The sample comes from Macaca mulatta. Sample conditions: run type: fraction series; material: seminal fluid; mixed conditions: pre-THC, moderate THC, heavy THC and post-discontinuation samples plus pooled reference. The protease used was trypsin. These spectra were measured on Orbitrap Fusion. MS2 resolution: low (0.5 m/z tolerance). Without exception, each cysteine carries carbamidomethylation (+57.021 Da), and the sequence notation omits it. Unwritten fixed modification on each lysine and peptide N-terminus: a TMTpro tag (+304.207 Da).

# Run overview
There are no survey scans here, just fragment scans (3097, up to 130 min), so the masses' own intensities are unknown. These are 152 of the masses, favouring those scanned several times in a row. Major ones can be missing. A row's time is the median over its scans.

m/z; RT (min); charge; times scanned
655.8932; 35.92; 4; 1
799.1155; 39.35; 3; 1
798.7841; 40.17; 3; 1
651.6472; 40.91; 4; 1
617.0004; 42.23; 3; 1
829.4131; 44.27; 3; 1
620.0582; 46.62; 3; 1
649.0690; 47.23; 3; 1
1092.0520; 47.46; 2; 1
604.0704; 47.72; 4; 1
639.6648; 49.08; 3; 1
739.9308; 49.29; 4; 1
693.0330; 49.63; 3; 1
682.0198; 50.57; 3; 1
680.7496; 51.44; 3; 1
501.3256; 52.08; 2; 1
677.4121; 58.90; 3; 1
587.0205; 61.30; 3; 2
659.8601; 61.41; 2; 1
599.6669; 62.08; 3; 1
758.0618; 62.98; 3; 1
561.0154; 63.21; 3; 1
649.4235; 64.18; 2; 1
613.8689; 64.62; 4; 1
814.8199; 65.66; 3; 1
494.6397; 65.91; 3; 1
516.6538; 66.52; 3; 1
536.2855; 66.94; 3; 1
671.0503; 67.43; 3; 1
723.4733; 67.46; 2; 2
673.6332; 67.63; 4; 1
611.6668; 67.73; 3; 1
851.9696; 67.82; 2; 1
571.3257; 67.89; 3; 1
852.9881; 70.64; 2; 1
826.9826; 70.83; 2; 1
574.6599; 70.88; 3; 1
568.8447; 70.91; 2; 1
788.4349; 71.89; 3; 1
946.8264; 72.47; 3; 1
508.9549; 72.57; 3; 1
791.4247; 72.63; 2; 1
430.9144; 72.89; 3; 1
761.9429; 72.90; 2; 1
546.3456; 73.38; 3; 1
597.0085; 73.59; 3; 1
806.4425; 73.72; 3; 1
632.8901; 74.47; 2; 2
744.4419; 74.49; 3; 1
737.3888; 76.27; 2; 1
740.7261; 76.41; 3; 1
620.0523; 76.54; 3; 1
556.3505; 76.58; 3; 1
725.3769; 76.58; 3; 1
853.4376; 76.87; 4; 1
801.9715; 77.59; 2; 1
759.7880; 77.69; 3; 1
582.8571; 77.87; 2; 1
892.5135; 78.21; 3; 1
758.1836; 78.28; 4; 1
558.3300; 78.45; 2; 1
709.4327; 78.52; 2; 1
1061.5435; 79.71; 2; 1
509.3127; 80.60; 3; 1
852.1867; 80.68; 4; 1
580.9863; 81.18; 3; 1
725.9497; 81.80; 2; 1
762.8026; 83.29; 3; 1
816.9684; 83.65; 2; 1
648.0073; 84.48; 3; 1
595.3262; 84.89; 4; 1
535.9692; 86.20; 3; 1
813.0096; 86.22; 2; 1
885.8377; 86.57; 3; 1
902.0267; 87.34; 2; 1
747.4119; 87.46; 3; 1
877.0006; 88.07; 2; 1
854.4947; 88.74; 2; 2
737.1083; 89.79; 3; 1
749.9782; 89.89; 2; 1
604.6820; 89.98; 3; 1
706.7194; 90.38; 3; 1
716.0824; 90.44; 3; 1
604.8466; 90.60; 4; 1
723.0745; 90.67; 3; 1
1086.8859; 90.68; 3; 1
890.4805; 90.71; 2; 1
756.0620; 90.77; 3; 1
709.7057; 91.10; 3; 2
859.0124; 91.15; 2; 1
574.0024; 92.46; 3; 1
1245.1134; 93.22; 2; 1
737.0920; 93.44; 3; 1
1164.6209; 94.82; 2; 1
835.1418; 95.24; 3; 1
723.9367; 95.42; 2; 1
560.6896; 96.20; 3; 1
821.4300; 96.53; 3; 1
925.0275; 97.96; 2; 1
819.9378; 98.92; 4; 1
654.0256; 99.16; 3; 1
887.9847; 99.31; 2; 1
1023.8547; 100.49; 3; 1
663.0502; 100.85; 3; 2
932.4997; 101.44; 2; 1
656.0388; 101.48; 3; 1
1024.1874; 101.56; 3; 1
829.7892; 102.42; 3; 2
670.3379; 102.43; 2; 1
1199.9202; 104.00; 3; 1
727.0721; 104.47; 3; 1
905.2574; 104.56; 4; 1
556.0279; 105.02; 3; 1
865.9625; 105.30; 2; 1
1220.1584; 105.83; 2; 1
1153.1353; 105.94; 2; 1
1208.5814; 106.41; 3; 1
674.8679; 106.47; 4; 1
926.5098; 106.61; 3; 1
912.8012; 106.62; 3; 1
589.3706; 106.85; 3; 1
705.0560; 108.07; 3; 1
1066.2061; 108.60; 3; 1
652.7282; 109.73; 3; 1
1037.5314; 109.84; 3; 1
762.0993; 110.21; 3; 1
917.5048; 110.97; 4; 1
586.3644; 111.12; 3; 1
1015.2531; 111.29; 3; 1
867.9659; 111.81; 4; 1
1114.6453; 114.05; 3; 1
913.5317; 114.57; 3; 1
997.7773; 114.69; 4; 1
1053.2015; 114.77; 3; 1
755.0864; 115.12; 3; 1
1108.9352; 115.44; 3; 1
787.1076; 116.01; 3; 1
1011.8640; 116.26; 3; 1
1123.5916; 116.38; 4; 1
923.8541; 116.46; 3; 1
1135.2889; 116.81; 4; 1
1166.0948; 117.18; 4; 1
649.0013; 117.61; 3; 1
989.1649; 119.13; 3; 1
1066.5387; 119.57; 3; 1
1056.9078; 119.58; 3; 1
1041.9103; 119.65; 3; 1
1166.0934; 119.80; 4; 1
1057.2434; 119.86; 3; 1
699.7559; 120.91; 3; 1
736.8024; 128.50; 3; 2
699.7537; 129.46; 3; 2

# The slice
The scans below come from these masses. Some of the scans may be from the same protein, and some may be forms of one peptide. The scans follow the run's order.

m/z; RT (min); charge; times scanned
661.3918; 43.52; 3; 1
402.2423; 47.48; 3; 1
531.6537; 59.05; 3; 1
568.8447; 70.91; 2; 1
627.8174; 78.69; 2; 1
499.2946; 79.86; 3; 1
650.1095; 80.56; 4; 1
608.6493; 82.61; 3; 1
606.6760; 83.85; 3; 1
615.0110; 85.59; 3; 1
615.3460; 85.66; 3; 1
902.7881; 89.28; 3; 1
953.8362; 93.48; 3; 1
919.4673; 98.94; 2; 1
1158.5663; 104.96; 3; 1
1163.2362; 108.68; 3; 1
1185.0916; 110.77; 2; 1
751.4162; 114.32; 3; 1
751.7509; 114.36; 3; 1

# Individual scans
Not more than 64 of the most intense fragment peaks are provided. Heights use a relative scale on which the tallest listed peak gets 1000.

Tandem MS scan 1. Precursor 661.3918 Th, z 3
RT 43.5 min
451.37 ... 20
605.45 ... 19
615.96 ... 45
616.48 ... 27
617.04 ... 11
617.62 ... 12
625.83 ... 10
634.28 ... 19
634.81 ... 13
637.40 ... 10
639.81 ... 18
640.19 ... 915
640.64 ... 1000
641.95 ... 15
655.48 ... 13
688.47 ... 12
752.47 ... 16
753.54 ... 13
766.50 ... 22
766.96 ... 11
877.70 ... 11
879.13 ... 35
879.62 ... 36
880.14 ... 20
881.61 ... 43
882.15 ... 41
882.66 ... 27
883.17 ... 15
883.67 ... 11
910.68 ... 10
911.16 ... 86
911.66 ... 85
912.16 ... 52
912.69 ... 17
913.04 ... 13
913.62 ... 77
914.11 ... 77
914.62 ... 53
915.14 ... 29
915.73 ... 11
Best candidate: ATQM(+15.99)PSYKK (confidence 90%)
Assignments:
451.37: y1
615.96: y5++
766.50: b8++

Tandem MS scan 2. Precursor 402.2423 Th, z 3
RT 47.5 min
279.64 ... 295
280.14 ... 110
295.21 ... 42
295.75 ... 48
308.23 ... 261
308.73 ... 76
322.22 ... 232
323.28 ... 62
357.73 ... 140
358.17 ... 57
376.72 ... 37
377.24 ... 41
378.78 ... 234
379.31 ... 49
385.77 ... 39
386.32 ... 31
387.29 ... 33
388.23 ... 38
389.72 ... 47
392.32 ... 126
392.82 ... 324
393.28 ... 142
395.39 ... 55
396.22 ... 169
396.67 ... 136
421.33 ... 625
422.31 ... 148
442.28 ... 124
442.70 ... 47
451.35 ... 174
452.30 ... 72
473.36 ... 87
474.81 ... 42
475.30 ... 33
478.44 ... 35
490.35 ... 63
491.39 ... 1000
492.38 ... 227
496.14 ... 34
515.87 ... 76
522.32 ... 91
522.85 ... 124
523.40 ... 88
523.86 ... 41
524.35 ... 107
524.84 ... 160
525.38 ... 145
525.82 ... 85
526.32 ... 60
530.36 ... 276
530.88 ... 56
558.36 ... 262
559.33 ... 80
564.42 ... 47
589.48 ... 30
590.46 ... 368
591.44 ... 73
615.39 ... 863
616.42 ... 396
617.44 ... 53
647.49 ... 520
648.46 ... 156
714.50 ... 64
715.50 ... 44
Best candidate: SVVGHVFR (confidence 99%)
Assignments:
279.64: y4++
308.23: y5++
322.22: y2
357.73: y6++
392.32: b1
392.82: b5++
421.33: y3
422.31: y3 iso1
442.28: b6++
473.36: b2-H2O
491.39: b2
492.38: b2 iso1
515.87: b7++
558.36: y4
559.33: y4 iso1
590.46: b3
591.44: b3 iso1
615.39: y5
616.42: y5 iso1
647.49: b4
648.46: b4 iso1
714.50: y6

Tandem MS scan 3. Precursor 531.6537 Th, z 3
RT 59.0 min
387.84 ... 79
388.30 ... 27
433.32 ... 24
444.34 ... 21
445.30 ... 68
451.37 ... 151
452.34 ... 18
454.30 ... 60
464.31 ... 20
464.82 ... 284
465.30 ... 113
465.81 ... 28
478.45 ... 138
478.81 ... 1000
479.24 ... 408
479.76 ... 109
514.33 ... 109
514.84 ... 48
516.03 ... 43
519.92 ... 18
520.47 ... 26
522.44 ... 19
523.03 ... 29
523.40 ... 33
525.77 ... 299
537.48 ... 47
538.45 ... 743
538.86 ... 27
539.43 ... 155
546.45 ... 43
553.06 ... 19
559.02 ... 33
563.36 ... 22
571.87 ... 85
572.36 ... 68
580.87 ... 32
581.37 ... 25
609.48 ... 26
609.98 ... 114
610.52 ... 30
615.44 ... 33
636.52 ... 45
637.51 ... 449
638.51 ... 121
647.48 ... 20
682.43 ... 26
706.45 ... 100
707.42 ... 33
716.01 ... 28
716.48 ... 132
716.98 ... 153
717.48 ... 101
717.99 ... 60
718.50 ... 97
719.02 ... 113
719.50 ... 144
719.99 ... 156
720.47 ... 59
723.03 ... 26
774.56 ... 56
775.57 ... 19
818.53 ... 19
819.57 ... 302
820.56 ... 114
Best candidate: QLCLHVSK (confidence 99%)
Assignments:
433.32: b1
444.34: y5++
451.37: y1
452.34: y1 iso1
478.81: b5++
520.47: y2-H2O
525.77: p-H2O+++
538.45: y2
546.45: b2
571.87: b7++ or y7-H2O++
637.51: y3
638.51: y3 iso1
706.45: b3
707.42: b3 iso1
774.56: y4
775.57: y4 iso1
819.57: b4
820.56: b4 iso1

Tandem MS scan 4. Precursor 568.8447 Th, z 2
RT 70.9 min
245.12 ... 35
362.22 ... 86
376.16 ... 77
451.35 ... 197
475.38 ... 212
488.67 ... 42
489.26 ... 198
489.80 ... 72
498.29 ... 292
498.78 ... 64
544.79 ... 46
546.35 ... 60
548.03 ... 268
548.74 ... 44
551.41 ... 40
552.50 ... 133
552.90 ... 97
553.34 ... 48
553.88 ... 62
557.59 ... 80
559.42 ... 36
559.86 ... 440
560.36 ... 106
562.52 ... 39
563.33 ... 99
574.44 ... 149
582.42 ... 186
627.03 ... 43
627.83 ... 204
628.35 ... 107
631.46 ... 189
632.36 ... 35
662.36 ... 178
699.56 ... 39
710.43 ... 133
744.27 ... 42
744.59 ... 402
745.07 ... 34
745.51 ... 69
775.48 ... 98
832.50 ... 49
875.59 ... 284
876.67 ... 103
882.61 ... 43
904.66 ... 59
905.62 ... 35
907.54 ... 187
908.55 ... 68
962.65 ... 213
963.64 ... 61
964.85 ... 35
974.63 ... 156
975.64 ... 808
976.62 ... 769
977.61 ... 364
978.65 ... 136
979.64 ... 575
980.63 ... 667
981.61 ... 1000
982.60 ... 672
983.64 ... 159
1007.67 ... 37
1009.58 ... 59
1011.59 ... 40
Best candidate: GIVGLMSR (confidence 99%)
Assignments:
362.22: b1
376.16: y3-NH3
475.38: b2
489.26: y4-NH3
559.86: p-H2O++
563.33: y5
574.44: b3
631.46: b4
632.36: b4 iso1
662.36: y6
744.59: b5
775.48: y7
875.59: b6
876.67: b6 iso1
962.65: b7
963.64: b7 iso1

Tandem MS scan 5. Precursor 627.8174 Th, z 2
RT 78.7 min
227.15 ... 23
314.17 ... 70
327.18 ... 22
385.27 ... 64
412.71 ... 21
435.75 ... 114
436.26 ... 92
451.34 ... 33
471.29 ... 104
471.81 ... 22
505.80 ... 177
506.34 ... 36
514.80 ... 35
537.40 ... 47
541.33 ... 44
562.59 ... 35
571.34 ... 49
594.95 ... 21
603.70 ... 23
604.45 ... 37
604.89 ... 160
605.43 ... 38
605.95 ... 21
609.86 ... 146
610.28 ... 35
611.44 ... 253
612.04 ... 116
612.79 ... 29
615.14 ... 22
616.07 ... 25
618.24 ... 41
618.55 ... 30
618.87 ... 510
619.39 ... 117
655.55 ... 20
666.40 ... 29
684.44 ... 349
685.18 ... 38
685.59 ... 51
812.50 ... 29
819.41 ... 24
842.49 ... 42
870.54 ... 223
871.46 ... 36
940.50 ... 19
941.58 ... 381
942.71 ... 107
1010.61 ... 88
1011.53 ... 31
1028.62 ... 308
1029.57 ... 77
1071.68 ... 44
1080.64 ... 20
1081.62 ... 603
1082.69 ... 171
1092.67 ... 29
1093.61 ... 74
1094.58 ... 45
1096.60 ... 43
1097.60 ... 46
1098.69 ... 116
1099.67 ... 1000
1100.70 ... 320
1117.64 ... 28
Best candidate: no reliable match

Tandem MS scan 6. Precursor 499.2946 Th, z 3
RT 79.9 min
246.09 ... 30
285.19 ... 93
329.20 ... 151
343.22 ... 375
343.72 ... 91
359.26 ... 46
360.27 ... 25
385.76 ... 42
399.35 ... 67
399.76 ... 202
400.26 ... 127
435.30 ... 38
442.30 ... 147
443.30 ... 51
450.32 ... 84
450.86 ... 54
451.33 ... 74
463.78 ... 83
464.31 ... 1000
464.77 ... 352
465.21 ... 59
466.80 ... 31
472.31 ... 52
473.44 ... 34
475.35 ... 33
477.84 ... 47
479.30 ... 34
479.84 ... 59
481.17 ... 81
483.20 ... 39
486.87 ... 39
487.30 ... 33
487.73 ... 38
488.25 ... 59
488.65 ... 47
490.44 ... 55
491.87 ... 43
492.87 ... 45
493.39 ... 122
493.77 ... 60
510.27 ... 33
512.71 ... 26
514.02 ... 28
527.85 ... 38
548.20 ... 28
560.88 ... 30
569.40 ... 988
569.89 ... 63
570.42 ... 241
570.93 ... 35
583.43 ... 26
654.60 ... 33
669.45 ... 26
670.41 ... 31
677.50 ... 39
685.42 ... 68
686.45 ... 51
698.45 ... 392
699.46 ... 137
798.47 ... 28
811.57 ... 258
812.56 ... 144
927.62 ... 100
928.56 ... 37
Best candidate: HGWLEPLLAR (confidence 99%)
Assignments:
246.09: y2
285.19: y5++
343.22: b3++
359.26: y3
399.76: b4++
442.30: b1
443.30: b1 iso1
464.31: b5++
472.31: y4
493.39: p-H2O+++
527.85: y9++
569.40: y5 or b7++
685.42: b3
698.45: y6
699.46: y6 iso1
798.47: b4
811.57: y7
812.56: y7 iso1
927.62: b5
928.56: b5 iso1

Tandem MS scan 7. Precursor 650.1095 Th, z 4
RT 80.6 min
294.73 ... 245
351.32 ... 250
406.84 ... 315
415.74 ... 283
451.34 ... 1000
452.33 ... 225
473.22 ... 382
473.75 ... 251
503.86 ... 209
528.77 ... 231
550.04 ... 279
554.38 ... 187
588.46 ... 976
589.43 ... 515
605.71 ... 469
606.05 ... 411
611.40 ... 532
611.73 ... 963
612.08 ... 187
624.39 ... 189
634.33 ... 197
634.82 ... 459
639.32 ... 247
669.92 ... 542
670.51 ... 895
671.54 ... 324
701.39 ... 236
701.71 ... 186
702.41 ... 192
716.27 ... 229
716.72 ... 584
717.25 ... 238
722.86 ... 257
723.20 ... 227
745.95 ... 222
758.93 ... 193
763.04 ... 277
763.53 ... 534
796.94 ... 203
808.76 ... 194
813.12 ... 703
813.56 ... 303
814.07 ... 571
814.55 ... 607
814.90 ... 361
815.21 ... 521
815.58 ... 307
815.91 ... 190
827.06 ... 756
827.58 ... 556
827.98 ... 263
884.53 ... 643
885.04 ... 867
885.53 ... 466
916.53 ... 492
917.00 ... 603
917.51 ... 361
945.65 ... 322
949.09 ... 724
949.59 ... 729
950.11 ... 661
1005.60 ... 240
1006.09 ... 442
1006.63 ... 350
Best candidate: RGYVLITCAWQN(+0.98)EIHK (confidence 95%)
Assignments:
294.73: y2++
351.32: y3++
415.74: y4++
451.34: y1
452.33: y1 iso1
503.86: b6++
554.38: b7++
588.46: y2
634.82: b8++
669.92: b9++
701.39: y3
745.95: y9++
763.04: b10++
827.06: b11++
884.53: b12++
945.65: y5
949.09: b13++
1005.60: b14++
1006.63: b6

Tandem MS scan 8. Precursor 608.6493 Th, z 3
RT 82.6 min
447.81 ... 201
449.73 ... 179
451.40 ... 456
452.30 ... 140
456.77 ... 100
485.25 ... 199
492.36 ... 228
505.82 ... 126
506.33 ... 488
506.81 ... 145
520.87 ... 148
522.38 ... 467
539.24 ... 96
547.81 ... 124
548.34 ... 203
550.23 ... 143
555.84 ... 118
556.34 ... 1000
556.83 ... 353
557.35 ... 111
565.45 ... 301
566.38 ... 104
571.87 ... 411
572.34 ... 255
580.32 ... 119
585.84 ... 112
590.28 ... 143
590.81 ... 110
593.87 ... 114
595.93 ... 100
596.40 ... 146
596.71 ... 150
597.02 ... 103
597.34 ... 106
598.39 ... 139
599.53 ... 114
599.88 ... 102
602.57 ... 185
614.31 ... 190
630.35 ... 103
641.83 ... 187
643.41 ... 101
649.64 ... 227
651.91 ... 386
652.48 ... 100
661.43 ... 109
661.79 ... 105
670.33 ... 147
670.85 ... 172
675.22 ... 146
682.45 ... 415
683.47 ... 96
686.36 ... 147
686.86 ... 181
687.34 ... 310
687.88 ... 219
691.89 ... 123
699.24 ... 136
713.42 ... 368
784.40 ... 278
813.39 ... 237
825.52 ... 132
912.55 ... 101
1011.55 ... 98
Best candidate: FLPSYQAVEYM(+15.99)R (confidence 99%)
Assignments:
485.25: y3
520.87: b6++
556.34: b7++
565.45: b2
566.38: b2 iso1
614.31: y4
630.35: y10++
686.86: y11++
713.42: y5
784.40: y6
825.52: b11++
912.55: b5 or y7

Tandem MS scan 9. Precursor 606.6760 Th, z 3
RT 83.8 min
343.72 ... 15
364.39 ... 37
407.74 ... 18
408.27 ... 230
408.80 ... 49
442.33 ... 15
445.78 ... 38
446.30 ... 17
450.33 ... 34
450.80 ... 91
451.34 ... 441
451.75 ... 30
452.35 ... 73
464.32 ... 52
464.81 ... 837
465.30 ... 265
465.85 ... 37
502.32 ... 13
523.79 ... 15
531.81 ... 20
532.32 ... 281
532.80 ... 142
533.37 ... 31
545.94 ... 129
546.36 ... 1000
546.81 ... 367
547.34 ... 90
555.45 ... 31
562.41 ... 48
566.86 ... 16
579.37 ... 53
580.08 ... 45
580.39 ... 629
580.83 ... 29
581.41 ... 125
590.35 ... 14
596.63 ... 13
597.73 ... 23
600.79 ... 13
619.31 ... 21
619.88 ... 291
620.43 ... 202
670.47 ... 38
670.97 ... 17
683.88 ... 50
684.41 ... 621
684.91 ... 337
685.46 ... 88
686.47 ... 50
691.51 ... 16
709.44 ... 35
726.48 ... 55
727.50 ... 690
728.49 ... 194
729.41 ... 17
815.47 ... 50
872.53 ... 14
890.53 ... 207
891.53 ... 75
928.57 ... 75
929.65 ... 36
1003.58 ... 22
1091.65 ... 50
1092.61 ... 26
Best candidate: EALSSVEAFEK (confidence 98%)
Assignments:
364.39: y3++
451.34: y1
464.32: y5++
546.36: b8++
562.41: y2-H2O
580.39: y2
619.88: b9++
684.41: b10++
709.44: y3-H2O
727.50: y3
728.49: y3 iso1
1091.65: b8
1092.61: b8 iso1

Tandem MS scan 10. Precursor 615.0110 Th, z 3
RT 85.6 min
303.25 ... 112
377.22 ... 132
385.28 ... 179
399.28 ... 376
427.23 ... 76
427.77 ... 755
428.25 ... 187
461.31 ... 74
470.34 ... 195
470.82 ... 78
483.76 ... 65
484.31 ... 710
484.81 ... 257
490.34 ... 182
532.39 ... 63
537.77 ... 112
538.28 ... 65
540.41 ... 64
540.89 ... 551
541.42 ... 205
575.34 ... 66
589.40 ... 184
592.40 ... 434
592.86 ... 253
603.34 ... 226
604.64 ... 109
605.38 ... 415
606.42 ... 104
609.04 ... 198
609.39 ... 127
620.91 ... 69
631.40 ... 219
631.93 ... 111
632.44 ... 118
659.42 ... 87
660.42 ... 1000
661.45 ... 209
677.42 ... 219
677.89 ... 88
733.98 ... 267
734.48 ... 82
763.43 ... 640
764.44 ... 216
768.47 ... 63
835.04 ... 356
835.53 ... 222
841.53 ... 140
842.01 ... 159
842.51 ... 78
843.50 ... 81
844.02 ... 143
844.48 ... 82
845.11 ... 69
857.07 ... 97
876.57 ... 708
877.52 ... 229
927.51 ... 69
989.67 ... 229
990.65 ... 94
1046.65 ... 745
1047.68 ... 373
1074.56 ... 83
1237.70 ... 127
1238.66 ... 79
Best candidate: GVAGAHGLLCLLSDR (confidence 99%)
Assignments:
377.22: y3
399.28: b6++
427.77: b7++
461.31: b2
484.31: b8++
490.34: y4
532.39: b3
540.89: b9++
589.40: b4
592.40: y10++
603.34: y5
609.04: p-H2O+++
620.91: b10++
660.42: b5
661.45: b5 iso1
677.42: b11++
733.98: b12++
763.43: y6
764.44: y6 iso1
768.47: b13-H2O++
835.04: b14++
876.57: y7
877.52: y7 iso1
989.67: y8
990.65: y8 iso1
1046.65: y9
1047.68: y9 iso1
1237.70: y11-NH3
1238.66: y11-NH3 iso1

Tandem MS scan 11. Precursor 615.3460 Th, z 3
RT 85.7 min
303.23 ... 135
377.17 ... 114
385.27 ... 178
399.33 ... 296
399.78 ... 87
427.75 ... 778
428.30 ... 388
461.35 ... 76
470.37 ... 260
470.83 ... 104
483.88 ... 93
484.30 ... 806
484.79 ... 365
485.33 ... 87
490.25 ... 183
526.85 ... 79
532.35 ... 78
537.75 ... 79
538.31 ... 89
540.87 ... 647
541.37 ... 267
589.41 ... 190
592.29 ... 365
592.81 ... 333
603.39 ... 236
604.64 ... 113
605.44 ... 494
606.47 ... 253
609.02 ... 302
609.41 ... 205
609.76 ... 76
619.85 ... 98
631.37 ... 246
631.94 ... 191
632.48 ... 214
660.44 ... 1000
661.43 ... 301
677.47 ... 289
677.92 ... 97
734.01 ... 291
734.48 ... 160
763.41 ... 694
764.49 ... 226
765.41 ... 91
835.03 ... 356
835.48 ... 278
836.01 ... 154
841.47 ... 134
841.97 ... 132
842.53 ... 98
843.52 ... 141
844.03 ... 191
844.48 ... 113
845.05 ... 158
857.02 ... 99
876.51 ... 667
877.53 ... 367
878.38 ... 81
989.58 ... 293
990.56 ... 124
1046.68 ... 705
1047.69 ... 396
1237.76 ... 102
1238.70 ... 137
Best candidate: GVAGAHGLLCLLSDR isolated at M+1 (confidence 99%)
Assignments:
377.17: y3
399.33: b6++
427.75: b7++
461.35: b2
484.30: b8++
490.25: y4
532.35: b3
540.87: b9++
589.41: b4
592.29: y10++
603.39: y5
609.02: p-H2O+++
660.44: b5
661.43: b5 iso1
677.47: b11++
734.01: b12++
763.41: y6
764.49: y6 iso1
835.03: b14++
876.51: y7
877.53: y7 iso1
989.58: y8
990.56: y8 iso1
1046.68: y9
1047.69: y9 iso1

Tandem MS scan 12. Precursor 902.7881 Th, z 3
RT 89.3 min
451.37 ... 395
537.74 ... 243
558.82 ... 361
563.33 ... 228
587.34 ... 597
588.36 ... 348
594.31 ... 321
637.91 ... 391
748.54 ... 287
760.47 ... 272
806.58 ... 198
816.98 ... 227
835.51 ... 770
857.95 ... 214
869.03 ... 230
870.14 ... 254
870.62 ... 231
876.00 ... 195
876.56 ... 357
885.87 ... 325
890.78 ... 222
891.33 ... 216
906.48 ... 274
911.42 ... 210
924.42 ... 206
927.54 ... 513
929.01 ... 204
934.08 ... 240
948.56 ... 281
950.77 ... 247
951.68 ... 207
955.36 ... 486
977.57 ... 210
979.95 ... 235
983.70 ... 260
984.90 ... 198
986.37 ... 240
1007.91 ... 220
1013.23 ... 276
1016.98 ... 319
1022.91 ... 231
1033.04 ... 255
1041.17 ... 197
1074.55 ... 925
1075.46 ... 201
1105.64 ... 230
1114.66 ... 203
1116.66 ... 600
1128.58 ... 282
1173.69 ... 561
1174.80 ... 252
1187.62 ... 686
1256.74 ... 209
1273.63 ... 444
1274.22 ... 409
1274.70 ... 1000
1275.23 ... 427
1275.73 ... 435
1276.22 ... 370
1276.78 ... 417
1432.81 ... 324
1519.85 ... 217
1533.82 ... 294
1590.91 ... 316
Best candidate: EEFCGFLSSATGPLASCHK (confidence 99%)
Assignments:
451.37: y1
558.82: y7++
563.33: b2
587.34: y8++
594.31: y14+++ or b7++
637.91: y9++
748.54: y3
760.47: y12++
816.98: y13++
835.51: y4
890.78: y14++
906.48: y5
927.54: b5 or b15-H2O++
979.95: b16++
1074.55: b6
1075.46: b6 iso1
1116.66: y7
1173.69: y8
1174.80: y8 iso1
1187.62: b7
1256.74: y9-H2O or b8-H2O
1274.70: y9
1432.81: y11
1519.85: y12
1533.82: b11
1590.91: b12

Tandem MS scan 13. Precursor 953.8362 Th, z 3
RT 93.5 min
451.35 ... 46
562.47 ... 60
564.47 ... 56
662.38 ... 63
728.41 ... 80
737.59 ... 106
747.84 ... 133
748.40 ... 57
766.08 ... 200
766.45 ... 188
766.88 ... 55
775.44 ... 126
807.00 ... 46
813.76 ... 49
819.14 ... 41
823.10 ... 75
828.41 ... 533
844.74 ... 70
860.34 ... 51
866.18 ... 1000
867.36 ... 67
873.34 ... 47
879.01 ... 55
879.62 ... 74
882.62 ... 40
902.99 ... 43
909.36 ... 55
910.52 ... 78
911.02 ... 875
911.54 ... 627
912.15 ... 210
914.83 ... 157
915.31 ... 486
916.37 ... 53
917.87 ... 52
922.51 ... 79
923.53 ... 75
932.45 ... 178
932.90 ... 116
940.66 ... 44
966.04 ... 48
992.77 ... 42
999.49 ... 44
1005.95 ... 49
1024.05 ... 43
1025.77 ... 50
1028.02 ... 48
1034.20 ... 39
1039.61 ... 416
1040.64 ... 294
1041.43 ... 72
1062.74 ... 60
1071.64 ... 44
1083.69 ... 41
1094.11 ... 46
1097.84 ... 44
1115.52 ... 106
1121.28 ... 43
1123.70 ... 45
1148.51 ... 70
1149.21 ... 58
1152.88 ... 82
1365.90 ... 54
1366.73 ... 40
Best candidate: KPAM(+15.99)APCNPNDPHQLWLFV (confidence 90%)
Assignments:
564.47: y4
737.59: b1
747.84: b8++
766.08: b15+++
828.41: b16+++
866.18: b17+++
911.02: b11++
914.83: b18+++
1028.02: b13++
1039.61: y8
1040.64: y8 iso1
1123.70: b5

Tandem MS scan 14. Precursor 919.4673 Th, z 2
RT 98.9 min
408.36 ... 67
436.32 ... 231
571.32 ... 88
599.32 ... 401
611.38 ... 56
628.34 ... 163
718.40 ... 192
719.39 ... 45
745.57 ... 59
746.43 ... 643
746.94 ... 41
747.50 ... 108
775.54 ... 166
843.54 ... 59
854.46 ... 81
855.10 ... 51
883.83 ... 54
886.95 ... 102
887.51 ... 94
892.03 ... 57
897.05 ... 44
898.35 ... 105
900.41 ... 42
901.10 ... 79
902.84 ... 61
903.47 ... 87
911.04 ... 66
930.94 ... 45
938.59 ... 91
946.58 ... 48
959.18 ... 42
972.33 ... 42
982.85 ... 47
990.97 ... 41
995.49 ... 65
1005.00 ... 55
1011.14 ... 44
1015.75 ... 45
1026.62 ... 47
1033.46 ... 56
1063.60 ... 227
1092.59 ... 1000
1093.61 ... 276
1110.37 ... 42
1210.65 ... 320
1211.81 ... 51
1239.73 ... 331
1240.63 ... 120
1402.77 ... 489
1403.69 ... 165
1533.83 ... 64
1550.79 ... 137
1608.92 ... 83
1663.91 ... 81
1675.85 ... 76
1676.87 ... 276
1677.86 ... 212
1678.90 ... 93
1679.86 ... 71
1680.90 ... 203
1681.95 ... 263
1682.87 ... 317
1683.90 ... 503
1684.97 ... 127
Best candidate: MYFPGYFPNELR (confidence 99%)
Assignments:
408.36: a1
436.32: b1
571.32: a2
599.32: b2
628.34: y5
718.40: a3
746.43: b3
775.54: y6
843.54: b4
900.41: b5
938.59: y7
995.49: y8
1063.60: b6
1092.59: y9
1093.61: y9 iso1
1210.65: b7
1211.81: b7 iso1
1239.73: y10
1240.63: y10 iso1
1402.77: y11
1533.83: b10-NH3
1550.79: b10
1663.91: b11

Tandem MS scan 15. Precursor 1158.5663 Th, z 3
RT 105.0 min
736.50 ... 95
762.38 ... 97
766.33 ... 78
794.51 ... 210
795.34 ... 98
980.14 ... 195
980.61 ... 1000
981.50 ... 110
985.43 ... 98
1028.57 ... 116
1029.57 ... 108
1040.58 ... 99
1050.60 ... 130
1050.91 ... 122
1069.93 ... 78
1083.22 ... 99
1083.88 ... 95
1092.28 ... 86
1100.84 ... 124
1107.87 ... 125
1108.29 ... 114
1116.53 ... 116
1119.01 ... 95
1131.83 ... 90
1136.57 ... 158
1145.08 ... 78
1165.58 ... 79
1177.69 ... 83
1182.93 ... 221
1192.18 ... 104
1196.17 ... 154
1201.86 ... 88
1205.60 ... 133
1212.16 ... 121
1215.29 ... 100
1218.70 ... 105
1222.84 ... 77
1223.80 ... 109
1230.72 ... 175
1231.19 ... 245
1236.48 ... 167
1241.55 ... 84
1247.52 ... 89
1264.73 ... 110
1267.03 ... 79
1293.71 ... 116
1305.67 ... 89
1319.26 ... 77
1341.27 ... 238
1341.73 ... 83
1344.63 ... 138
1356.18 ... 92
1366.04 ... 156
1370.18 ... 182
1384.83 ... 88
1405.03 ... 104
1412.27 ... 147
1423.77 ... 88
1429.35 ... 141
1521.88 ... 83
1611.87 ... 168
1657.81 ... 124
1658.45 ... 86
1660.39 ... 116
Best candidate: ESSWPQGFGQLTQLGMEQHYELGEYVR (confidence 90%)
Assignments:
736.50: y6
766.33: a4
794.51: b4
795.34: b4 iso1
985.43: y25+++
1028.57: y8
1165.58: y9
1205.60: b8-H2O
1223.80: b19++ or b8
1293.71: y10
1521.88: b11

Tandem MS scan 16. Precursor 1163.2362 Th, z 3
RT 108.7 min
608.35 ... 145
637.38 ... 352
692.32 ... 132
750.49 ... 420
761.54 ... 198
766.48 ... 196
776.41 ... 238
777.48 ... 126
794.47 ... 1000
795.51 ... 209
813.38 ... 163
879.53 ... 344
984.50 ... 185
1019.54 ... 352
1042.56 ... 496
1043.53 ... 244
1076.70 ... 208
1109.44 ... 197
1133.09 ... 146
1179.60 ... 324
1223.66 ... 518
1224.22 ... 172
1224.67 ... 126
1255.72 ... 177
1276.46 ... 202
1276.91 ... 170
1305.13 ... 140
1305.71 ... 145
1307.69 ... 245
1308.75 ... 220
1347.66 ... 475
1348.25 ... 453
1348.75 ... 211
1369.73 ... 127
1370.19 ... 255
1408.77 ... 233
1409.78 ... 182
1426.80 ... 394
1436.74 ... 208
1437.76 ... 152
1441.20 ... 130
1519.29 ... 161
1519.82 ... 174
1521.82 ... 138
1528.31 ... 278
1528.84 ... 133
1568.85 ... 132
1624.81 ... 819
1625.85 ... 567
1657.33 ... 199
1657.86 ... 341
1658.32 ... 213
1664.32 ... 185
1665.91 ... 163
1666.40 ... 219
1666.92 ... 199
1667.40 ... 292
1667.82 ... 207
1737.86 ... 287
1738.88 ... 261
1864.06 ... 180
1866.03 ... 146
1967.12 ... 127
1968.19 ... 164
Best candidate: ESSWPQGFGQLTQLGMEQHYELGEYIR (confidence 99%)
Assignments:
608.35: b3
637.38: y5
750.49: y6
761.54: b11++
766.48: a4
776.41: b4-H2O
777.48: b4-H2O iso1
794.47: b4
795.51: b4 iso1
879.53: y7
1019.54: b6
1042.56: y8
1043.53: y8 iso1
1076.70: b7
1133.09: y19++
1179.60: y9
1223.66: b8 or b19++
1305.13: b20++
1307.69: y10
1308.75: y10 iso1
1347.66: y23++
1369.73: b21++
1408.77: b10
1409.78: b10 iso1
1436.74: y11
1437.76: y11 iso1
1521.82: b11
1624.81: y13
1625.85: y13 iso1
1657.33: b26++
1737.86: y14
1738.88: y14 iso1
1864.06: b14
1866.03: y15
1967.12: y16
1968.19: y16 iso1

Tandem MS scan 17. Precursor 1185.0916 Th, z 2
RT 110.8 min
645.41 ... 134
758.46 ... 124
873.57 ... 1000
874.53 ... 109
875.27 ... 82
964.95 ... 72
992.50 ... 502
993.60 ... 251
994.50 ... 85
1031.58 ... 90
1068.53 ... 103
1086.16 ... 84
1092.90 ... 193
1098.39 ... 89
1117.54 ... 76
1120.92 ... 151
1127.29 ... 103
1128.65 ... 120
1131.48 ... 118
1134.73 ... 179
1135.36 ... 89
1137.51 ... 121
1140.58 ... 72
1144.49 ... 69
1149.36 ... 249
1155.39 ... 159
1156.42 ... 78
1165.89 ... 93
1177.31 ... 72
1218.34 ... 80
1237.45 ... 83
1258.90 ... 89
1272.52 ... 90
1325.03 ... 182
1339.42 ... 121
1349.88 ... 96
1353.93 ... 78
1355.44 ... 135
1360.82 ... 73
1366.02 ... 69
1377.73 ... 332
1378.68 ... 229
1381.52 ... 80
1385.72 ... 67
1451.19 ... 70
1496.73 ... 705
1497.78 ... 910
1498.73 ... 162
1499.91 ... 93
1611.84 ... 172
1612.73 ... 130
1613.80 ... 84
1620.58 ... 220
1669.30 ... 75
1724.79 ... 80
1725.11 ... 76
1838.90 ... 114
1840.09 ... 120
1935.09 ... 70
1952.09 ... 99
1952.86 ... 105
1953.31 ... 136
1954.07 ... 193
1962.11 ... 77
Best candidate: LLNLDGTCADSYSFVFSR (confidence 90%)
Assignments:
645.41: b3
758.46: b4
873.57: b5
874.53: b5 iso1
992.50: y8
993.60: y8 iso1
1031.58: b7
1360.82: b10-NH3
1377.73: b10
1378.68: b10 iso1
1496.73: y13
1611.84: y14
1612.73: y14 iso1
1724.79: y15
1838.90: y16
1840.09: y16 iso1

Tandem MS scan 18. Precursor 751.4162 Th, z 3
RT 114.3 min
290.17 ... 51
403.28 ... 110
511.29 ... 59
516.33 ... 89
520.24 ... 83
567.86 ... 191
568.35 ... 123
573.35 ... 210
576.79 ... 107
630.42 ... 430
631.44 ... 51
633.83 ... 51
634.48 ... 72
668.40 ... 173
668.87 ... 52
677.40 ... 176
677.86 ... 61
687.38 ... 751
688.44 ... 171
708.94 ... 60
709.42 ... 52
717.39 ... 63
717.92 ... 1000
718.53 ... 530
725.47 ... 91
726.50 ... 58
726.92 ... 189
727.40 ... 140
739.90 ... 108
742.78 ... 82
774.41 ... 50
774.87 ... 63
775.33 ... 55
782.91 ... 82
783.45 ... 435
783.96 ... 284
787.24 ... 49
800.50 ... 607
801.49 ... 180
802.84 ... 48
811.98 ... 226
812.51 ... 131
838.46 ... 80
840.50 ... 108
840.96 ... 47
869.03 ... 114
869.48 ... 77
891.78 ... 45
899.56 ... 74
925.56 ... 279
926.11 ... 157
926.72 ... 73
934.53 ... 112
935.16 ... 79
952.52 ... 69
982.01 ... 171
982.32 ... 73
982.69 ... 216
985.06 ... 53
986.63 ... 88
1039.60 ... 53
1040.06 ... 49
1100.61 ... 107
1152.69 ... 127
Best candidate: AFSDLNSINSVLGGGILDR (confidence 99%)
Assignments:
290.17: y2
403.28: y3
516.33: y4
573.35: y5
630.42: y6
631.44: y6 iso1
633.83: b9++
668.40: b10-H2O++
677.40: b10++
687.38: y7
688.44: y7 iso1
717.92: b11-H2O++
725.47: b4
726.92: b11++
783.45: b12++
800.50: y8
801.49: y8 iso1
811.98: b13++
838.46: b5
840.50: b14++
869.03: b15++
899.56: y9
925.56: b16++
934.53: b6-H2O
952.52: b6
982.01: b17++
986.63: y10
1039.60: b7
1100.61: y11
1152.69: b8

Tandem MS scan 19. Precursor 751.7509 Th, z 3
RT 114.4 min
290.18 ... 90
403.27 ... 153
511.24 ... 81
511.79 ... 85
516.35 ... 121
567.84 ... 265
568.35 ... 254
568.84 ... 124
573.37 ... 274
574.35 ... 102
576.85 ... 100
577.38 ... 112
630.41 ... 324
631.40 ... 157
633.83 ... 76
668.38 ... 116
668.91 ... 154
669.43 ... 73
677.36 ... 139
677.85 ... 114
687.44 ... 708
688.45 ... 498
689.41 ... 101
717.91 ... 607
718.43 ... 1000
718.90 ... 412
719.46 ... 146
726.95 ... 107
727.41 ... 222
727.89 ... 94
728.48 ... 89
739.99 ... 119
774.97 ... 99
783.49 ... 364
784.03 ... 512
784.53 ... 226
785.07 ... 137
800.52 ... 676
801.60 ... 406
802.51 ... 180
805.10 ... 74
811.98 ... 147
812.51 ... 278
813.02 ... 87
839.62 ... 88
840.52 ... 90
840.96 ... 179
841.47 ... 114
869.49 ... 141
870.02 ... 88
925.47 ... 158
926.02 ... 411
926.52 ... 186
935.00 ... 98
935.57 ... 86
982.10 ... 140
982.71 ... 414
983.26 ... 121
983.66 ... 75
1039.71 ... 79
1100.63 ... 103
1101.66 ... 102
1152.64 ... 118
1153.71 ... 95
Best candidate: AFSDLNSINSVLGGGILDR isolated at M+1 (confidence 85%); alternatively AFSDLNSIN(+0.98)SVLGGGILDR (confidence 10%); alternatively AFSDLN(+0.98)SINSVLGGGILDR (confidence 5%)
Assignments (best match):
290.18: y2
403.27: y3
516.35: y4
573.37: y5
574.35: y5 iso1
630.41: y6
631.40: y6 iso1
633.83: b9++
668.38: b10-H2O++
677.36: b10++
687.44: y7
717.91: b11-H2O++
726.95: b11++
783.49: b12++
800.52: y8
801.60: y8 iso1
811.98: b13++
840.52: b14++
925.47: b16++
935.57: b6-NH3
982.10: b17++
1100.63: y11
1152.64: b8
1153.71: b8 iso1

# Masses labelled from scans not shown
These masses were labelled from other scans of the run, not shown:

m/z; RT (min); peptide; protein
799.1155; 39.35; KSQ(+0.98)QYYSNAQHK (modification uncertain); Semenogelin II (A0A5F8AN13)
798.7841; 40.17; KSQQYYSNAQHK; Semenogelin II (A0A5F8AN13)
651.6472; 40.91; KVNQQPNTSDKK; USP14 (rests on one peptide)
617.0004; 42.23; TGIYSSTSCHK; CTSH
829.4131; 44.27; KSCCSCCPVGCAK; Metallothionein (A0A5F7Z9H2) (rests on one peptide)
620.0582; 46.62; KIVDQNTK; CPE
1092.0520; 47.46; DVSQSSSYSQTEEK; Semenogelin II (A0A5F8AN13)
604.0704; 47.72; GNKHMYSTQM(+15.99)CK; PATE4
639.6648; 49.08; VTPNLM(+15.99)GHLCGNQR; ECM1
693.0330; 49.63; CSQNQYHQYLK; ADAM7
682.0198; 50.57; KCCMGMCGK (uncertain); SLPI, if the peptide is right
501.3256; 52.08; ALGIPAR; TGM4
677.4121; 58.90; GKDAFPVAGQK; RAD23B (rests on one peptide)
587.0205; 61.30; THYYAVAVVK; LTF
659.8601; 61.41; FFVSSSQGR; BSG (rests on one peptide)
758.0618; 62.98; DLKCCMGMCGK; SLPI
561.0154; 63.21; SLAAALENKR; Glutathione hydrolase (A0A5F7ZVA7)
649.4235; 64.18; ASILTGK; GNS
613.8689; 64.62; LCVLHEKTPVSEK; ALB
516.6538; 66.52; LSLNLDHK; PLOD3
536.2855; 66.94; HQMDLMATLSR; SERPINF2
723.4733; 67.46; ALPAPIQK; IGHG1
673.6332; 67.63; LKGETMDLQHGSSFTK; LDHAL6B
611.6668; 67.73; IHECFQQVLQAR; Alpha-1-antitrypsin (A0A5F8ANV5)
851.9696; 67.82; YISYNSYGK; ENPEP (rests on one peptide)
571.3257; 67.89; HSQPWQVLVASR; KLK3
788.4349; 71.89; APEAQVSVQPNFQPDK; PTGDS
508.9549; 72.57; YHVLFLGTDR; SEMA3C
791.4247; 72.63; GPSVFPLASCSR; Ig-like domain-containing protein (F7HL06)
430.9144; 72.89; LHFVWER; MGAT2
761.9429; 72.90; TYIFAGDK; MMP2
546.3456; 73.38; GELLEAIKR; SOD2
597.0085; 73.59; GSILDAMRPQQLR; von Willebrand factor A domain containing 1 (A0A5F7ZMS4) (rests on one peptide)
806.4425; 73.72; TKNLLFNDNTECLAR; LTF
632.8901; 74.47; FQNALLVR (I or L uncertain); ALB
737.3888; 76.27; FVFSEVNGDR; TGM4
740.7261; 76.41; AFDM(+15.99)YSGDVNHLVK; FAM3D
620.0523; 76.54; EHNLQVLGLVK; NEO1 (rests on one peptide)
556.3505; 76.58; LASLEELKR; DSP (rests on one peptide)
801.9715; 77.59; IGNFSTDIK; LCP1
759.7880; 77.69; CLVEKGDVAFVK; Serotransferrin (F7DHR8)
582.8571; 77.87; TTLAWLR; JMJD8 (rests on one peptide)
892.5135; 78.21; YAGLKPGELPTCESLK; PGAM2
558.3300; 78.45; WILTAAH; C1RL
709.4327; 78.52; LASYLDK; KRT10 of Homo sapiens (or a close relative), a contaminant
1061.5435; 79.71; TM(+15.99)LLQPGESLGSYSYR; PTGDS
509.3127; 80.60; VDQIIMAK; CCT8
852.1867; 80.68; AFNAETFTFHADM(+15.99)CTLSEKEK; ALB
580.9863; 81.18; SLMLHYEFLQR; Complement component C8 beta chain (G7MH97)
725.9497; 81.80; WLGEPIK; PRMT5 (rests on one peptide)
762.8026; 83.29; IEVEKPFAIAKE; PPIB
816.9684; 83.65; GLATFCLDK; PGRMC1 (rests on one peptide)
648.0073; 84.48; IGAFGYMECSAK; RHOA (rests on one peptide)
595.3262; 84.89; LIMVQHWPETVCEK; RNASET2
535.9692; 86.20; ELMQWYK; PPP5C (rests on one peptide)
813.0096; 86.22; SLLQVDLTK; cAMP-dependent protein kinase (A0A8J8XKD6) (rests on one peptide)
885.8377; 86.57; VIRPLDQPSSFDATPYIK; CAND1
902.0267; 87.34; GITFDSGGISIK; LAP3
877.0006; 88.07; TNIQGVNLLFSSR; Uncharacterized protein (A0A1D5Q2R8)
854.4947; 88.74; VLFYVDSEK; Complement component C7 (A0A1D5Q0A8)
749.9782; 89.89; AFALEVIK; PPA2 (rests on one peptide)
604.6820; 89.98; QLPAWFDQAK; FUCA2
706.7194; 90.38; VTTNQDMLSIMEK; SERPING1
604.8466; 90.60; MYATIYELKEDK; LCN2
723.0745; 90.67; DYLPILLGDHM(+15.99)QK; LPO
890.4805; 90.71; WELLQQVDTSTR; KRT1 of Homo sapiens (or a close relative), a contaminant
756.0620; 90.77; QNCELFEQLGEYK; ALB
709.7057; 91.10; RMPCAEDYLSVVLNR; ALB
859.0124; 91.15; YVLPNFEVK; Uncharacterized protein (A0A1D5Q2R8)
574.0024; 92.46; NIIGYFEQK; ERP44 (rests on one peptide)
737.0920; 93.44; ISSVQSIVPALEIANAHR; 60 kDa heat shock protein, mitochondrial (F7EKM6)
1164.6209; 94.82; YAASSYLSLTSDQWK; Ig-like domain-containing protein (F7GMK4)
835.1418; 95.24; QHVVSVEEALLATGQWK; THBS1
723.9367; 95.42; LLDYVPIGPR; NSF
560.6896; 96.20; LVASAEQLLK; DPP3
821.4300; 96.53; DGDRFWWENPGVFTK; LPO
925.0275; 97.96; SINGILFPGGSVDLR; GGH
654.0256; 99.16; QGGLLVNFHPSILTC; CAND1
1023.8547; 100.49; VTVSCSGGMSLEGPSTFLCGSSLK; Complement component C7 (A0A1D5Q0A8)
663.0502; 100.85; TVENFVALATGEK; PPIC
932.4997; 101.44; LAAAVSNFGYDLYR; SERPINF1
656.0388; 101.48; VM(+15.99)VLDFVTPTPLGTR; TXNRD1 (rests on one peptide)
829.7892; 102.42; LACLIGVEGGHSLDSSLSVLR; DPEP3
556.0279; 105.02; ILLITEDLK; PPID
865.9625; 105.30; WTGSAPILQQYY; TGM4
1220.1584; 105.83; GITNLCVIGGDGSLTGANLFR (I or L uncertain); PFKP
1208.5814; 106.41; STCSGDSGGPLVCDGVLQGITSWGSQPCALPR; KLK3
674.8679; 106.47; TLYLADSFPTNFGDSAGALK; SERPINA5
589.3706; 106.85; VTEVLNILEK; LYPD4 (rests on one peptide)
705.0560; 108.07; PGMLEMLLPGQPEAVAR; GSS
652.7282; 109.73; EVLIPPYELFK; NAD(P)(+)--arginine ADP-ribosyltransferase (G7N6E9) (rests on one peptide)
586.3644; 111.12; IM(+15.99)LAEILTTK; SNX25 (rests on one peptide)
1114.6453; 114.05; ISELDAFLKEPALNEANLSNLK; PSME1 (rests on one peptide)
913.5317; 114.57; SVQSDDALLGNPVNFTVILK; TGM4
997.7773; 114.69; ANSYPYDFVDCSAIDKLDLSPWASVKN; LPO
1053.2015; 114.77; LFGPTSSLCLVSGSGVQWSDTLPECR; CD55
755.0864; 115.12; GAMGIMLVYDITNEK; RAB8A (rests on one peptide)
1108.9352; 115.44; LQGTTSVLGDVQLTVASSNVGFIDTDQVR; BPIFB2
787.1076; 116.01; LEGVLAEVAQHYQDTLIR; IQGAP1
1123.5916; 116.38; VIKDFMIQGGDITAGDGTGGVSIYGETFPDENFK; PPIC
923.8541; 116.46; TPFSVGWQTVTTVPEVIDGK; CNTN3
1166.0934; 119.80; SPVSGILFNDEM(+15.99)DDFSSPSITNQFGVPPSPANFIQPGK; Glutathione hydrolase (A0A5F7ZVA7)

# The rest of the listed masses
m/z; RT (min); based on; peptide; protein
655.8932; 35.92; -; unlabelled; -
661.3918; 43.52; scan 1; ATQM(+15.99)PSYKK; ACP3
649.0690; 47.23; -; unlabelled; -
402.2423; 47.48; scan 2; SVVGHVFR; GALNT6
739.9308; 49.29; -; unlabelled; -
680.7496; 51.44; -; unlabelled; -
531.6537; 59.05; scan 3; QLCLHVSK; GALNT6
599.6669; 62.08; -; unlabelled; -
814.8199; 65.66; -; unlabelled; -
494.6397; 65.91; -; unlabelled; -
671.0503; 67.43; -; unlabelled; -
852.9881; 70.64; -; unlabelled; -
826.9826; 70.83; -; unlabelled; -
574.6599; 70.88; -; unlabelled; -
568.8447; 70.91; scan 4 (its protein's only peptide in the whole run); GIVGLMSR; EDDM13 (rests on one peptide)
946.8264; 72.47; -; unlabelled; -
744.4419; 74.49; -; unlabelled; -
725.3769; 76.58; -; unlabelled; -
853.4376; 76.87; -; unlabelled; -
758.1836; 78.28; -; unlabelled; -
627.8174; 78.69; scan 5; unlabelled; -
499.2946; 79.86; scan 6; HGWLEPLLAR; GALNT6
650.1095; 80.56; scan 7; RGYVLITCAWQN(+0.98)EIHK; RNASE9
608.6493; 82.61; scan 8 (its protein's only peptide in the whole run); FLPSYQAVEYM(+15.99)R; AGA (rests on one peptide)
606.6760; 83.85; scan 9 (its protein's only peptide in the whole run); EALSSVEAFEK; TRAPPC10 (rests on one peptide)
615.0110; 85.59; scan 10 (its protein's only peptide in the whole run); GVAGAHGLLCLLSDR; GRHPR (rests on one peptide)
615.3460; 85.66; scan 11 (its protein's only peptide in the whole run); GVAGAHGLLCLLSDR isolated at M+1; GRHPR (rests on one peptide)
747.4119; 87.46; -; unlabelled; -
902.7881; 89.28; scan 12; EEFCGFLSSATGPLASCHK; VWFD domain-containing protein (F7GIC0)
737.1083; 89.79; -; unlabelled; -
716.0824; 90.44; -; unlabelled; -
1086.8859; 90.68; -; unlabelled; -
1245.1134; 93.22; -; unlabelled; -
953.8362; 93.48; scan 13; KPAM(+15.99)APCNPNDPHQLWLFV; GALNT6
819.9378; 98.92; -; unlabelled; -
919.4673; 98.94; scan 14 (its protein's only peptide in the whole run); MYFPGYFPNELR; IZUMO4 (rests on one peptide)
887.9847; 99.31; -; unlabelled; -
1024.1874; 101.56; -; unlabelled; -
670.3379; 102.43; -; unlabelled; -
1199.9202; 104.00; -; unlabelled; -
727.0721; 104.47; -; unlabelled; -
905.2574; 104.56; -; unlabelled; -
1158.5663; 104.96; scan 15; ESSWPQGFGQLTQLGMEQHYELGEYVR; a variant or close relative of ACP3
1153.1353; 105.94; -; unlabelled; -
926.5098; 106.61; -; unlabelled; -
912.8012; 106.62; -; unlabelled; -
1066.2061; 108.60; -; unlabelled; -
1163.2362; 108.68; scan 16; ESSWPQGFGQLTQLGMEQHYELGEYIR; ACP3
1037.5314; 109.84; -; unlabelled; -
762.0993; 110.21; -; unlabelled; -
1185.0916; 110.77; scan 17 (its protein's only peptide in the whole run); LLNLDGTCADSYSFVFSR; RBP4 (rests on one peptide)
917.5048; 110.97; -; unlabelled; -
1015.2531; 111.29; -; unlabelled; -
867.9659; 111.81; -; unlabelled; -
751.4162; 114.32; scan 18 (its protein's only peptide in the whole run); AFSDLNSINSVLGGGILDR; Prominin-like protein 1 (G7MSM0) (rests on one peptide)
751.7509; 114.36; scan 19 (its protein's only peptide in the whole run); AFSDLNSINSVLGGGILDR isolated at M+1; Prominin-like protein 1 (G7MSM0) (rests on one peptide)
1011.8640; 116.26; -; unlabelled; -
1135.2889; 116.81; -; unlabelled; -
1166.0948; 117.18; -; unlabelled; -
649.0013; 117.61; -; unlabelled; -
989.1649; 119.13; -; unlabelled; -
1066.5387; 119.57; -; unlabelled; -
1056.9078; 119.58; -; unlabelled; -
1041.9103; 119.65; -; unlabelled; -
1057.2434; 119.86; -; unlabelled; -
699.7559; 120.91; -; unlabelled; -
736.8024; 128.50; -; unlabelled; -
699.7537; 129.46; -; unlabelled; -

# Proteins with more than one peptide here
- Scans 1, 15 and 16: 3 peptides of acid phosphatase (ACP3, F7FVP6) or of its close relatives.
- Scans 2, 3, 6 and 13: 4 peptides of Polypeptide N-acetylgalactosaminyltransferase (GALNT6, F7FDF4). These scans cover residues 276-285, 403-410, 551-558 and 604-622 of its 622 residues.